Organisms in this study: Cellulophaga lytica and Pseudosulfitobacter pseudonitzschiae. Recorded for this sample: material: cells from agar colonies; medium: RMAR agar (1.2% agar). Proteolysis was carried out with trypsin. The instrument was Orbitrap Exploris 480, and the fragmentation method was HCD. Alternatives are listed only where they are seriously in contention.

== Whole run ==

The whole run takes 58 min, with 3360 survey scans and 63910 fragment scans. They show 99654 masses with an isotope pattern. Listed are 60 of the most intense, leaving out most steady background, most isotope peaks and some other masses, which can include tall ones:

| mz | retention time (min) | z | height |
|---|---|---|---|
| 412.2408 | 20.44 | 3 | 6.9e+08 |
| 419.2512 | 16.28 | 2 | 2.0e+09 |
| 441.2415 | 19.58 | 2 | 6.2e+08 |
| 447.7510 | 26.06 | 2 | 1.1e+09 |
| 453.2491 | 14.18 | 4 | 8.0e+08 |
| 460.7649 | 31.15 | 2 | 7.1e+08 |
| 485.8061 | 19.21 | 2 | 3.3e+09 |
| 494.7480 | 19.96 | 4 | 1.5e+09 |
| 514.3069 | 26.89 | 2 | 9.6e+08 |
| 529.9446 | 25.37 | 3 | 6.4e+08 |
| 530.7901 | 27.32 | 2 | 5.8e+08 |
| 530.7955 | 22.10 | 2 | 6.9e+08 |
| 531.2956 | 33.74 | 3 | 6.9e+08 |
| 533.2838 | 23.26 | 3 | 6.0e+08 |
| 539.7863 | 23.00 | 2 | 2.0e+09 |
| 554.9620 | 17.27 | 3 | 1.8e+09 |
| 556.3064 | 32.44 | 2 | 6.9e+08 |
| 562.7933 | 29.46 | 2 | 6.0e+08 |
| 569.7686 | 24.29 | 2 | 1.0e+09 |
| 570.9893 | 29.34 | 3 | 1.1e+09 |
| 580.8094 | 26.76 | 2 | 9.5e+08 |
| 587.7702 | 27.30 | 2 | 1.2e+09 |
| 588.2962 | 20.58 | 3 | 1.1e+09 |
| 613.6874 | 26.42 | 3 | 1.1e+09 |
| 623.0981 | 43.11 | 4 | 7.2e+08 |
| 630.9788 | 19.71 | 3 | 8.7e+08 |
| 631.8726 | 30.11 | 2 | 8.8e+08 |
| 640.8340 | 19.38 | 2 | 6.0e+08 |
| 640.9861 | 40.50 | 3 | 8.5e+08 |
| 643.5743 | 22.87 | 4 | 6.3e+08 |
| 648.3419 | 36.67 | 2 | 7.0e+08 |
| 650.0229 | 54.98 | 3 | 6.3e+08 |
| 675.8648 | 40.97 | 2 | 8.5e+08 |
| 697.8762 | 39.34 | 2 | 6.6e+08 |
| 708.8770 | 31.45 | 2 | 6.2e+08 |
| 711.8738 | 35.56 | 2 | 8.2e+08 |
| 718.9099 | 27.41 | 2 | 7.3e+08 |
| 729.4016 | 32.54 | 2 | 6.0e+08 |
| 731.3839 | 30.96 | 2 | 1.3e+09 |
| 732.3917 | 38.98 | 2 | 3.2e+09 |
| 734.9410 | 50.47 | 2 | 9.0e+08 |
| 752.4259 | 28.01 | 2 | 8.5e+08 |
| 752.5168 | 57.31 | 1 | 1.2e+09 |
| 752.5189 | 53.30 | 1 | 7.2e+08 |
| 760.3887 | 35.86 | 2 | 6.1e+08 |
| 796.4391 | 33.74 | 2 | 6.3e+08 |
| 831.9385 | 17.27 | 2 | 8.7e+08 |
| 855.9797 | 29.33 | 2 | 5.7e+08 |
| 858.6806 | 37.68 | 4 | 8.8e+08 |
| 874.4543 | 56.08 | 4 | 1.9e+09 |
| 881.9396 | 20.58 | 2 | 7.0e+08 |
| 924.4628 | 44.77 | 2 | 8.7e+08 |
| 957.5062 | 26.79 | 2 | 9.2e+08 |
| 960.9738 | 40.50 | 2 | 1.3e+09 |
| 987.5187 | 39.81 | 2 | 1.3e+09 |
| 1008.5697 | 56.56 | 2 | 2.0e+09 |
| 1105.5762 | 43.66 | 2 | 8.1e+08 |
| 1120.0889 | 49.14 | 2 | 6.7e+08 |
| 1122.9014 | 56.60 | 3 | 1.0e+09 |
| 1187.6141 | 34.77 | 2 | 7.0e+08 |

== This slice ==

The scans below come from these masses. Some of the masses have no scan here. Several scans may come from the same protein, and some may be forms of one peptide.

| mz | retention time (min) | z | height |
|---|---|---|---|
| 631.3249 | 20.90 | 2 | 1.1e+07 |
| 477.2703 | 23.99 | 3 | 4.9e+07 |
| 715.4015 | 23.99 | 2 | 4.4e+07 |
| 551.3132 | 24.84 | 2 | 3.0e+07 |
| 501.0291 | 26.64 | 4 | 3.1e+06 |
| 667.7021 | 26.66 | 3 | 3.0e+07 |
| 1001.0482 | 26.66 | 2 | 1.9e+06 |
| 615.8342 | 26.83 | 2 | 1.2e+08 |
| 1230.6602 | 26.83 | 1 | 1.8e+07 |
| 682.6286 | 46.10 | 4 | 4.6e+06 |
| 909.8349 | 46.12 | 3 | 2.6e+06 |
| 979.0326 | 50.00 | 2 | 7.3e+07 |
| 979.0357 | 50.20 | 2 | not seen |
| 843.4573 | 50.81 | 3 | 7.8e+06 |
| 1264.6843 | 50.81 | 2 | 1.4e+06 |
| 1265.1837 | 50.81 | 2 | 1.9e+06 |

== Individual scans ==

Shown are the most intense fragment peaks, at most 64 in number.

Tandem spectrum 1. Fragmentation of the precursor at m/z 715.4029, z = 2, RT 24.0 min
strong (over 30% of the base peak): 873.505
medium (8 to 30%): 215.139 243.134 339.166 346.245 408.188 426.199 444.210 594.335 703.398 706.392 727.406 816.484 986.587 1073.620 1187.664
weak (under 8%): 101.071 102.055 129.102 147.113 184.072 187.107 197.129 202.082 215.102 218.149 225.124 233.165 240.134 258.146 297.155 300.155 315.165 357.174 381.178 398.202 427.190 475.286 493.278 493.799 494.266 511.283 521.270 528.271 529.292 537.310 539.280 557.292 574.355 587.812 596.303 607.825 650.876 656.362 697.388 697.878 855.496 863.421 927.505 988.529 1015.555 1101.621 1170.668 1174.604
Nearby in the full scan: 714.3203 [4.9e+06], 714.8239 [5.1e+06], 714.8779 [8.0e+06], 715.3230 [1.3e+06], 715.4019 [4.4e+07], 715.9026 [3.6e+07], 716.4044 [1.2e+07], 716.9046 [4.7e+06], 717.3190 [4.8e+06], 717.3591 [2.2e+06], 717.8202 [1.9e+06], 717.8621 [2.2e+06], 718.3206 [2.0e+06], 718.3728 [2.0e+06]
Fragment annotation:
  147.113 y1
  218.149 y2
  346.245 y3
  475.286 y4
  574.355 y5
  703.398 y6
  816.484 y7
  873.505 y8
  986.587 y9
  493.799 y9++
  1073.620 y10
  537.310 y10++
  1187.664 y11
  594.335 y11++
  650.876 y12++
  243.134 b2
  357.174 b3
  444.210 b4
  557.292 b5
  727.406 b7
  129.102 y1-H2O
  855.496 y8-H2O
  225.124 b2-H2O
  339.166 b3-H2O
  426.199 b4-H2O
  539.280 b5-H2O
  596.303 b6-H2O
  102.055 a1
  215.139 a2
  706.392 prec-H2O++
  184.072 int. NS-H2O
  202.082 int. NS
  240.134 int. EK-H2O
  258.146 int. EK
  297.155 int. LNS-H2O
  300.155 int. GLE
  315.165 int. LNS
Likeliest peptide: ELNSIGLEVEKAK [99%]

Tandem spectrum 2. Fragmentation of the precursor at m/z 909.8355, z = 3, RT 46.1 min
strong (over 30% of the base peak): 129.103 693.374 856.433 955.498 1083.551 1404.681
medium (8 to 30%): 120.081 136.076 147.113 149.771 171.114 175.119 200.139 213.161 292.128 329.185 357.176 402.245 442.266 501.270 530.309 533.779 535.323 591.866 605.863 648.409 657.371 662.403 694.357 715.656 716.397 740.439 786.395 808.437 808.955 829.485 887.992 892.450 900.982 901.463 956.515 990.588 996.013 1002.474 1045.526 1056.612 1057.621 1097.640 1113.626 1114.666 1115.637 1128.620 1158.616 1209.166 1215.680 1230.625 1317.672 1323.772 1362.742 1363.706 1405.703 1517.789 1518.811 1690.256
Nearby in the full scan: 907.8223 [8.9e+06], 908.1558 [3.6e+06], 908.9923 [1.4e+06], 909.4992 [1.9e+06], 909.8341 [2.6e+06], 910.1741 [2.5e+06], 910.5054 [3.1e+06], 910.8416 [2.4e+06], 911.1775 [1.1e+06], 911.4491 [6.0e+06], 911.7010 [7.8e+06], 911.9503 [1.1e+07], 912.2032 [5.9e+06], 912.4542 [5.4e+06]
Fragment annotation:
  175.119 y1
  402.245 y3
  530.309 y4
  693.374 y5
  856.433 y6
  955.498 y7
  1083.551 y8
  1230.625 y9
  1317.672 y10
  1404.681 y11
  1517.789 y12
  200.139 b2
  329.185 b3
  442.266 b4
  1097.640 b10
  605.863 b11++
  662.403 b12++
  533.779 y8-NH3++
  740.439 b14-H2O++
  213.161 int. VL
  292.128 int. YQ
  357.176 int. ELN
  120.081 imm(F)
  136.076 imm(Y)
Likeliest peptide: AKELNSKLNVLLSSFQVYYQNLR [99%]

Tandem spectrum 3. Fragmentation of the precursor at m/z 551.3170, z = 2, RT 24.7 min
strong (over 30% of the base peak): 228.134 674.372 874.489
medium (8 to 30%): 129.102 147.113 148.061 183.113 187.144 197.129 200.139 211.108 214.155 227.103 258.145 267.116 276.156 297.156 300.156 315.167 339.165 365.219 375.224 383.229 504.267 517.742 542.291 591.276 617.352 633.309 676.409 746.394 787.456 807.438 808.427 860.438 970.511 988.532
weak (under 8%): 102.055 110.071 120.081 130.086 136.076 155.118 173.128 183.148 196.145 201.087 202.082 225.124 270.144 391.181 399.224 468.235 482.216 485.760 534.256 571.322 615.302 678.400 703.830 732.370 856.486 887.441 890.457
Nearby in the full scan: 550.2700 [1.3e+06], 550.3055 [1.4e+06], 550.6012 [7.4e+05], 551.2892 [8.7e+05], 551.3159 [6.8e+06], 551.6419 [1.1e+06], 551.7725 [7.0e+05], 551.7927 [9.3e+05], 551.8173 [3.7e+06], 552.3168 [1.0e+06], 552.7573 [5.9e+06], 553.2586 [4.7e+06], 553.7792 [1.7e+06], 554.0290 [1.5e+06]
Fragment annotation:
  147.113 y1
  276.156 y2
  375.224 y3
  504.267 y4
  617.352 y5
  674.372 y6
  787.456 y7
  874.489 y8
  988.532 y9
  228.134 b2
  315.167 b3
  129.102 y1-H2O
  130.086 y1-NH3
  258.145 y2-H2O
  856.486 y8-H2O
  485.760 y9-H2O++
  211.108 b2-NH3
  297.156 b3-H2O
  200.139 a2
  202.082 int. NS
  300.156 int. GLE
  399.224 int. GLEV
  102.055 imm(E)
Likeliest peptide: LNSIGLEVEK [90%]

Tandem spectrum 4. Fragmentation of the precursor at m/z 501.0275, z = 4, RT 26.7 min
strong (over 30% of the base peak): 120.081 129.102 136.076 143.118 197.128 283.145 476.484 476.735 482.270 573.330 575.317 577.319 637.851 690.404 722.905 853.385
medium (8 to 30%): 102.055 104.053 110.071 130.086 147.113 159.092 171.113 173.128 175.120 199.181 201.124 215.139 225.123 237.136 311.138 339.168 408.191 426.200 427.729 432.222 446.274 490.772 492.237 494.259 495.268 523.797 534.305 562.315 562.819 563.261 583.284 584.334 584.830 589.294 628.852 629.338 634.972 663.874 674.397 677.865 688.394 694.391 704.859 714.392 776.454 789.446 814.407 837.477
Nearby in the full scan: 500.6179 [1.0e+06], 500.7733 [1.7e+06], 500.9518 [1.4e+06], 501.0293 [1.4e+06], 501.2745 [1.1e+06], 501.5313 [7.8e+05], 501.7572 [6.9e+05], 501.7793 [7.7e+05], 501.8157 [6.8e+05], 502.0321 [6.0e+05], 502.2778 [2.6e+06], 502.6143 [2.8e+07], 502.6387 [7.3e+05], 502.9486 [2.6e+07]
Fragment annotation:
  147.113 y1
  789.446 y7
  523.797 y9++
  573.330 y10++
  637.851 y11++
  694.391 y12++
  722.905 y13++
  482.270 y13+++
  129.102 y1-H2O
  130.086 y1-NH3
  628.852 y11-H2O++
  629.338 y11-NH3++
  714.392 y13-NH3++
  225.123 b2-H2O
  339.168 b3-H2O
  426.200 b4-H2O
  102.055 a1
  215.139 a2
Likeliest peptide: ELNSIGLEVEKAKELNSK [90%]

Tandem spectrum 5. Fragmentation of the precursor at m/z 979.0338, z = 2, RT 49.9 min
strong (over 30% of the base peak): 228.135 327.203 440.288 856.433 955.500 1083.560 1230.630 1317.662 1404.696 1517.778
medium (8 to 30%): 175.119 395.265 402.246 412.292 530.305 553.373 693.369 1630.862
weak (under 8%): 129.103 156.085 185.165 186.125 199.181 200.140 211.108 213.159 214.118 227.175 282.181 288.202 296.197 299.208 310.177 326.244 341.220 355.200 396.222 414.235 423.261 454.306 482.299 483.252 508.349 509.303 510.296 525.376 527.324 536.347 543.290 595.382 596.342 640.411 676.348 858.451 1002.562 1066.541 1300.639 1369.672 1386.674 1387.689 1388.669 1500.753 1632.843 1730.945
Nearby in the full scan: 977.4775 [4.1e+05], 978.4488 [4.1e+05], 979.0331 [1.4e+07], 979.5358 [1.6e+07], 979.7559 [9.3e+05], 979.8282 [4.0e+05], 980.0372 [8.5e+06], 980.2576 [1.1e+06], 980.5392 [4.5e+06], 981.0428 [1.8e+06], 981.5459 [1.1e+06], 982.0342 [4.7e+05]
Relative to scan 2, the neutral mass is about 770.43 Da lighter. Shared peaks include that scan's y5, y6, y7, y8, y9, y10, y11 and y12. Shifted by that mass: scan 2's b10 to 327.203 (b3 here).
Fragment annotation:
  175.119 y1
  288.202 y2
  402.246 y3
  530.305 y4
  693.369 y5
  856.433 y6
  955.500 y7
  1083.560 y8
  1230.630 y9
  1317.662 y10
  1404.696 y11
  1517.778 y12
  1630.862 y13
  228.135 b2
  327.203 b3
  440.288 b4
  553.373 b5
  1002.562 b9
  676.348 y5-NH3
  1066.541 y8-NH3
  1300.639 y10-NH3
  1386.674 y11-H2O
  1500.753 y12-NH3
  211.108 b2-NH3
  310.177 b3-NH3
  423.261 b4-NH3
  536.347 b5-NH3
  200.140 a2
  299.208 a3
  412.292 a4
  525.376 a5
  185.165 int. VL-CO
  186.125 int. NV-CO
  199.181 int. LL-CO
  213.159 int. VL
  214.118 int. NV
  227.175 int. LL
  326.244 int. VLL
Likeliest peptide: LNVLLSSFQVYYQNLR [99%]

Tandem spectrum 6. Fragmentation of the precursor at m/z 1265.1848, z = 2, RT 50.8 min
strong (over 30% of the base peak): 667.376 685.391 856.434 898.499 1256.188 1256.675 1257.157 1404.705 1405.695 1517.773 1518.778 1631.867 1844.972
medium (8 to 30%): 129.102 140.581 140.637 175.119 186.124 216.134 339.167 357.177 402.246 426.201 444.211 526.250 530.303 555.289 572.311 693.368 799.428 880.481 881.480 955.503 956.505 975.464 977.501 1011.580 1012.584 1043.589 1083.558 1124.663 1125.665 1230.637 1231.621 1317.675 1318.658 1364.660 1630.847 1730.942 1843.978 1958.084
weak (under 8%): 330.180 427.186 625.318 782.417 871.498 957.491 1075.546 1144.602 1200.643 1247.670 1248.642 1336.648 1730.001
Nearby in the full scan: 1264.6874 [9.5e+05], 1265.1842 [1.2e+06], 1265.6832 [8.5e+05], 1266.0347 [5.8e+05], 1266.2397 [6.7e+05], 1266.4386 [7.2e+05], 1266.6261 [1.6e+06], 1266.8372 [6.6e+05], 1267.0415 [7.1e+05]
Fragment annotation:
  175.119 y1
  402.246 y3
  530.303 y4
  693.368 y5
  856.434 y6
  955.503 y7
  1083.558 y8
  1230.637 y9
  1317.675 y10
  1404.705 y11
  1517.773 y12
  1630.847 y13
  1843.978 y15
  357.177 b3
  444.211 b4
  572.311 b5
  685.391 b6
  799.428 b7
  898.499 b8
  1011.580 b9
  1124.663 b10
  339.167 b3-H2O
  426.201 b4-H2O
  427.186 b4-NH3
  667.376 b6-H2O
  782.417 b7-NH3
  880.481 b8-H2O
  881.480 b8-NH3
  1256.188 prec-NH3++
  216.134 int. SK
  330.180 int. NSK
  956.505 y7 isotope
  1012.584 b9 isotope
  1125.665 b10 isotope
  1518.778 y12 isotope
  1844.972 y15 isotope
Likeliest peptide: ELNSKLNVLLSSFQVYYQNLR at M+1 [99%]

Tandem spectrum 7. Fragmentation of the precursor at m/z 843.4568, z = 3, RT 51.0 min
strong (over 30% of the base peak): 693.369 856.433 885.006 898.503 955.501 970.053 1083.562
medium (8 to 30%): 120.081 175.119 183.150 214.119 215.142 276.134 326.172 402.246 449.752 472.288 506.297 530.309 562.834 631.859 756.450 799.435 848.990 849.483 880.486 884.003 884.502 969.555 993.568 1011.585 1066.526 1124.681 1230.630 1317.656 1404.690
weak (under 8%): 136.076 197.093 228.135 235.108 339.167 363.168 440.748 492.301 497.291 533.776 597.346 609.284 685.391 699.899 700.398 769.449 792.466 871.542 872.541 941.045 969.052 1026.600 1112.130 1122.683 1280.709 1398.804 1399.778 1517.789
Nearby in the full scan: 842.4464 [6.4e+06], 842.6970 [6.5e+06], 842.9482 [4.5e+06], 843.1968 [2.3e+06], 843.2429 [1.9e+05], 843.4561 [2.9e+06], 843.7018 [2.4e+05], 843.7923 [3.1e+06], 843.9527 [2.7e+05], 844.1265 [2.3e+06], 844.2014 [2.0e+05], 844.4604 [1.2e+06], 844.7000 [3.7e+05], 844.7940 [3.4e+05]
Compared with scan 2, the neutral mass is about 199.14 Da lighter. The peaks in common include that scan's y5, y6, y7, y8, y9, y10, y11 and y12. Shifted by that mass, divided by the ion's charge: that scan's b10 to 898.503 (b8 here), b11++ to 506.297 (b9++ here), b12++ to 562.834 (b10++ here).
Fragment annotation:
  175.119 y1
  402.246 y3
  530.309 y4
  693.369 y5
  856.433 y6
  955.501 y7
  1083.562 y8
  1230.630 y9
  1317.656 y10
  1404.690 y11
  1517.789 y12
  685.391 b6
  799.435 b7
  898.503 b8
  449.752 b8++
  1011.585 b9
  506.297 b9++
  1124.681 b10
  562.834 b10++
  1066.526 y8-NH3
  533.776 y8-NH3++
  339.167 b3-H2O
  880.486 b8-H2O
  440.748 b8-H2O++
  993.568 b9-H2O
  497.291 b9-H2O++
  597.346 b11-H2O++
  1280.709 b12-H2O
  215.142 a2
  214.119 int. NV
  228.135 int. LN
  235.108 int. SF
  276.134 int. FQ
  363.168 int. SFQ
  120.081 imm(F)
  136.076 imm(Y)
Likeliest peptide: ELNSKLNVLLSSFQVYYQNLR [99%]

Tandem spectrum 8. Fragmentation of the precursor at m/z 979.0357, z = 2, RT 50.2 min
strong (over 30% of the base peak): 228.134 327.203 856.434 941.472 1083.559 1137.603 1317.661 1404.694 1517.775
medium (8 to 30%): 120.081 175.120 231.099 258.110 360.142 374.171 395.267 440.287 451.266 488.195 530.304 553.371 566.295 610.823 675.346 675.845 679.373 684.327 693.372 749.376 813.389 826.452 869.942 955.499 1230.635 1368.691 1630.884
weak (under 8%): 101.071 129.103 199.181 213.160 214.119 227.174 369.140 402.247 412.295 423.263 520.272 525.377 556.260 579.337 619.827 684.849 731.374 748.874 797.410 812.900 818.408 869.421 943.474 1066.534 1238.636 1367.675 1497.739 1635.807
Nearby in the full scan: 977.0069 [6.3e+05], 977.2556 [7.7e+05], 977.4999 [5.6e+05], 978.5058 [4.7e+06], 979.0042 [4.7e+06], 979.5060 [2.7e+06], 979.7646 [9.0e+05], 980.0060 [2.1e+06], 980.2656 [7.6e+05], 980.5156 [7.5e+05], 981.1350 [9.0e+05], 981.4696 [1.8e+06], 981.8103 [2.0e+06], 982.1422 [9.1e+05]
The same precursor as scan 5 and at about the same time. The peaks in common include that scan's y5, y6, y7, y8, y9, y10, y11 and y12.
Fragment annotation:
  175.120 y1
  402.247 y3
  530.304 y4
  693.372 y5
  856.434 y6
  955.499 y7
  1083.559 y8
  1230.635 y9
  1317.661 y10
  1404.694 y11
  1517.775 y12
  228.134 b2
  327.203 b3
  440.287 b4
  553.371 b5
  1066.534 y8-NH3
  423.263 b4-NH3
  412.295 a4
  525.377 a5
  199.181 int. LL-CO
  213.160 int. VL
  214.119 int. NV
  227.174 int. LL
  101.071 imm(Q)
  120.081 imm(F)
Likeliest peptide: LNVLLSSFQVYYQNLR [99%]

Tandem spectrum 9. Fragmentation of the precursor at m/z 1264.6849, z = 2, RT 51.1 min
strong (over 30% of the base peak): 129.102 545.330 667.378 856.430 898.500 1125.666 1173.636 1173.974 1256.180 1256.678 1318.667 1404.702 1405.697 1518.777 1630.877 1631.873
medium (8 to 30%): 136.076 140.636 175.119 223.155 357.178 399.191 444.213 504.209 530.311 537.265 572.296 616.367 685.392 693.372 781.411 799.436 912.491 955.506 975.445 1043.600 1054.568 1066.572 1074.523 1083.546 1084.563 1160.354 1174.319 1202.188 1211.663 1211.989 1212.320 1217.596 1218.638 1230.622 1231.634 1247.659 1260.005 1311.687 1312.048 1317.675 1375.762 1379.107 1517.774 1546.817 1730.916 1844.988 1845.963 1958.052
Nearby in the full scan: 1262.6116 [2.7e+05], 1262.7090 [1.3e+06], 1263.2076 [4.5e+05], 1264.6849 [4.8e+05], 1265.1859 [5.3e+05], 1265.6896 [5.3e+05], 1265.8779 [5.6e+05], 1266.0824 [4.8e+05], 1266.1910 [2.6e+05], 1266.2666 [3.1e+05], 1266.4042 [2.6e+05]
Same neutral mass as scan 7, at another charge and at about the same time. Shared peaks include scan 7's y5, y6, y7, y8, y9, y10, y11 and y12.
Fragment annotation:
  175.119 y1
  530.311 y4
  693.372 y5
  856.430 y6
  955.506 y7
  1083.546 y8
  1230.622 y9
  1317.675 y10
  1404.702 y11
  1517.774 y12
  1630.877 y13
  357.178 b3
  444.213 b4
  572.296 b5
  685.392 b6
  799.436 b7
  898.500 b8
  667.378 b6-H2O
  781.411 b7-H2O
  1256.180 prec-NH3++
  136.076 imm(Y)
  1231.634 y9 isotope
  1256.678 prec-NH3++ isotope
  1631.873 y13 isotope
Likeliest peptide: ELNSKLNVLLSSFQVYYQNLR [99%]

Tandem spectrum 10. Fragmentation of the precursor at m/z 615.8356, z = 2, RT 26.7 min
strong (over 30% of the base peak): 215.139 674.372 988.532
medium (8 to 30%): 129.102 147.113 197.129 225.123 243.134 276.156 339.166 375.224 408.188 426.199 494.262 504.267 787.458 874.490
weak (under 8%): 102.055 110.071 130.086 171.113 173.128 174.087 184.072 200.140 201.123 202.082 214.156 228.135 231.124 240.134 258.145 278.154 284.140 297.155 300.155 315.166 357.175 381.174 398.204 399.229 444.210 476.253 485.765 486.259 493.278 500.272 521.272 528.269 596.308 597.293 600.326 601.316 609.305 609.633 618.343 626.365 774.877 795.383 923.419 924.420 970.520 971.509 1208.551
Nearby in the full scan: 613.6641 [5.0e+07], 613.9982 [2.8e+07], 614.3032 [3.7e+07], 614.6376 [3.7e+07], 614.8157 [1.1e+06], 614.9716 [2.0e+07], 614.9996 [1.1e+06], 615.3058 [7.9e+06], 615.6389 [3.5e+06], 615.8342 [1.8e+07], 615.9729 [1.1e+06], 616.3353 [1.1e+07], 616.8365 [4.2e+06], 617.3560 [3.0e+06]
Relative to scan 3, the neutral mass is about 129.04 Da heavier. Recurring here: that scan's y1, y2, y3, y4, y6, y7, y8 and y9. Moved by the same mass: scan 3's b2 to 357.175 (b3 here), b3 to 444.210 (b4 here).
Fragment annotation:
  147.113 y1
  276.156 y2
  375.224 y3
  504.267 y4
  674.372 y6
  787.458 y7
  874.490 y8
  988.532 y9
  243.134 b2
  357.175 b3
  444.210 b4
  129.102 y1-H2O
  130.086 y1-NH3
  258.145 y2-H2O
  486.259 y4-H2O
  600.326 y5-NH3
  970.520 y9-H2O
  971.509 y9-NH3
  485.765 y9-H2O++
  225.123 b2-H2O
  339.166 b3-H2O
  426.199 b4-H2O
  596.308 b6-H2O
  597.293 b6-NH3
  102.055 a1
  215.139 a2
  171.113 int. IG
  173.128 int. SI-CO
  174.087 int. NS-CO
  184.072 int. NS-H2O
  200.140 int. LN-CO
  201.123 int. SI
  202.082 int. NS
  228.135 int. LN
  297.155 int. LNS-H2O
  300.155 int. GLE
  315.166 int. LNS
Likeliest peptide: ELNSIGLEVEK [99%]

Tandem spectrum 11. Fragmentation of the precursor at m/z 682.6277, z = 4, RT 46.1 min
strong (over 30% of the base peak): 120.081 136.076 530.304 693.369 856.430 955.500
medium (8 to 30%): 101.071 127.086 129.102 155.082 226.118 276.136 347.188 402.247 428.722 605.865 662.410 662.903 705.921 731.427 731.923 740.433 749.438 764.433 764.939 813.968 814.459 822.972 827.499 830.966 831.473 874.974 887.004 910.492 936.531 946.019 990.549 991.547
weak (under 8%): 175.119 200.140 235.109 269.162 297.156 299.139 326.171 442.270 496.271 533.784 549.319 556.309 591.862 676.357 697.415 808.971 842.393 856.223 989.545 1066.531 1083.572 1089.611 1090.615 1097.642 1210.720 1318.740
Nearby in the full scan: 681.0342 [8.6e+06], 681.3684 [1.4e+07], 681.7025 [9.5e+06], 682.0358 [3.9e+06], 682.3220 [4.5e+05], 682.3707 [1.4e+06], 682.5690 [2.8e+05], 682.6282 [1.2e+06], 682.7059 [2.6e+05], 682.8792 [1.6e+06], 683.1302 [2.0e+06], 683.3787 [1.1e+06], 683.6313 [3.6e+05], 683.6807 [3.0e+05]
The same neutral mass as scan 2, in a different charge state and at about the same time. Recurring here: scan 2's b12++, y1, y3, y4, y5, y6, y7 and y8.
Fragment annotation:
  175.119 y1
  402.247 y3
  530.304 y4
  693.369 y5
  347.188 y5++
  856.430 y6
  428.722 y6++
  955.500 y7
  1083.572 y8
  200.140 b2
  442.270 b4
  556.309 b5
  1097.642 b10
  549.319 b10++
  1210.720 b11
  605.865 b11++
  662.410 b12++
  705.921 b13++
  749.438 b14++
  822.972 b15++
  887.004 b16++
  936.531 b17++
  1066.531 y8-NH3
  697.415 b13-NH3++
  740.433 b14-H2O++
  813.968 b15-H2O++
  814.459 b15-NH3++
  235.109 int. SF
  276.136 int. FQ
  101.071 imm(Q)
  120.081 imm(F)
  136.076 imm(Y)
Likeliest peptide: AKELNSKLNVLLSSFQVYYQNLR [99%]

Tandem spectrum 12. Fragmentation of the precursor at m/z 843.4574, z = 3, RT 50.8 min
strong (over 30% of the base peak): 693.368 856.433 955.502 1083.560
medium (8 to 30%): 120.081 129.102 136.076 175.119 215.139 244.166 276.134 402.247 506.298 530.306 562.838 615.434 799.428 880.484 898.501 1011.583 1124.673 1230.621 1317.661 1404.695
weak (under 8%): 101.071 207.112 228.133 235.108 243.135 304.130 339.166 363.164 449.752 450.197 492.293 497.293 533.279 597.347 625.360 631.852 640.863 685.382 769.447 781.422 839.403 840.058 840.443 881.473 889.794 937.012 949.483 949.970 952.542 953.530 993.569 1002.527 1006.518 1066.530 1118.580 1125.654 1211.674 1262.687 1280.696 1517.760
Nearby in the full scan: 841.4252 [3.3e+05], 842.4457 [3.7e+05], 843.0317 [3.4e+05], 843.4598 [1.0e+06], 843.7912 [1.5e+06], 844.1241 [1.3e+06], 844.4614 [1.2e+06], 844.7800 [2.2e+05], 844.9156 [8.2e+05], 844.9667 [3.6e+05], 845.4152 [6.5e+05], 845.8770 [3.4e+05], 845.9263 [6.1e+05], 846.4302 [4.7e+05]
Same precursor as scan 7 and at about the same time. Shared peaks include scan 7's y5, y6, y7, y8, y9, y10, y11 and y12.
Fragment annotation:
  175.119 y1
  402.247 y3
  530.306 y4
  693.368 y5
  856.433 y6
  955.502 y7
  1083.560 y8
  1230.621 y9
  1317.661 y10
  1404.695 y11
  1517.760 y12
  243.135 b2
  685.382 b6
  799.428 b7
  898.501 b8
  449.752 b8++
  1011.583 b9
  506.298 b9++
  1124.673 b10
  562.838 b10++
  839.403 y6-NH3
  1066.530 y8-NH3
  339.166 b3-H2O
  781.422 b7-H2O
  880.484 b8-H2O
  881.473 b8-NH3
  993.569 b9-H2O
  497.293 b9-H2O++
  597.347 b11-H2O++
  640.863 b12-H2O++
  215.139 a2
  207.112 int. SF-CO
  228.133 int. LN
  235.108 int. SF
  276.134 int. FQ
  363.164 int. SFQ
  450.197 int. SSFQ
  101.071 imm(Q)
  120.081 imm(F)
  136.076 imm(Y)
Likeliest peptide: ELNSKLNVLLSSFQVYYQNLR [99%]

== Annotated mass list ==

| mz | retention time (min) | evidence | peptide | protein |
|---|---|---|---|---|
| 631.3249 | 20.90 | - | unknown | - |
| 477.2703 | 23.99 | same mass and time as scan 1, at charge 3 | ELNSIGLEVEKAK | Ferritin Dps family protein (F0RI45) |
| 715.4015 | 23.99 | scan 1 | ELNSIGLEVEKAK | Ferritin Dps family protein (F0RI45) |
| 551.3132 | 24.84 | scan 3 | LNSIGLEVEK | Ferritin Dps family protein (F0RI45) |
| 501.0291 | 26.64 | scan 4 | ELNSIGLEVEKAKELNSK | Ferritin Dps family protein (F0RI45) |
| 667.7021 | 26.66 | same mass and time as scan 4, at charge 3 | ELNSIGLEVEKAKELNSK | Ferritin Dps family protein (F0RI45) |
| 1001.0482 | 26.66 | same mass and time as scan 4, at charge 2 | ELNSIGLEVEKAKELNSK | Ferritin Dps family protein (F0RI45) |
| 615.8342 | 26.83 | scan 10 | ELNSIGLEVEK | Ferritin Dps family protein (F0RI45) |
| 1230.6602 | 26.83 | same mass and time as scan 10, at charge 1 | ELNSIGLEVEK | Ferritin Dps family protein (F0RI45) |
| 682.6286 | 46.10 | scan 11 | AKELNSKLNVLLSSFQVYYQNLR | Ferritin Dps family protein (F0RI45) |
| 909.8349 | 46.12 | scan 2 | AKELNSKLNVLLSSFQVYYQNLR | Ferritin Dps family protein (F0RI45) |
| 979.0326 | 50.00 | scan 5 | LNVLLSSFQVYYQNLR | Ferritin Dps family protein (F0RI45) |
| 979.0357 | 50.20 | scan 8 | LNVLLSSFQVYYQNLR | Ferritin Dps family protein (F0RI45) |
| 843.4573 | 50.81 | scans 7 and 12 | ELNSKLNVLLSSFQVYYQNLR | Ferritin Dps family protein (F0RI45) |
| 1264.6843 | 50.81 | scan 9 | ELNSKLNVLLSSFQVYYQNLR | Ferritin Dps family protein (F0RI45) |
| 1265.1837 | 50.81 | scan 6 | ELNSKLNVLLSSFQVYYQNLR at M+1 | Ferritin Dps family protein (F0RI45) |

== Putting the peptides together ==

- Scans 1, 2, 3, 4, 5, 6, 7, 8, 9, 10, 11 and 12: 7 peptides of Ferritin Dps family protein (Celly_2509, F0RI45). These scans cover residues 2-35 of its 157 residues.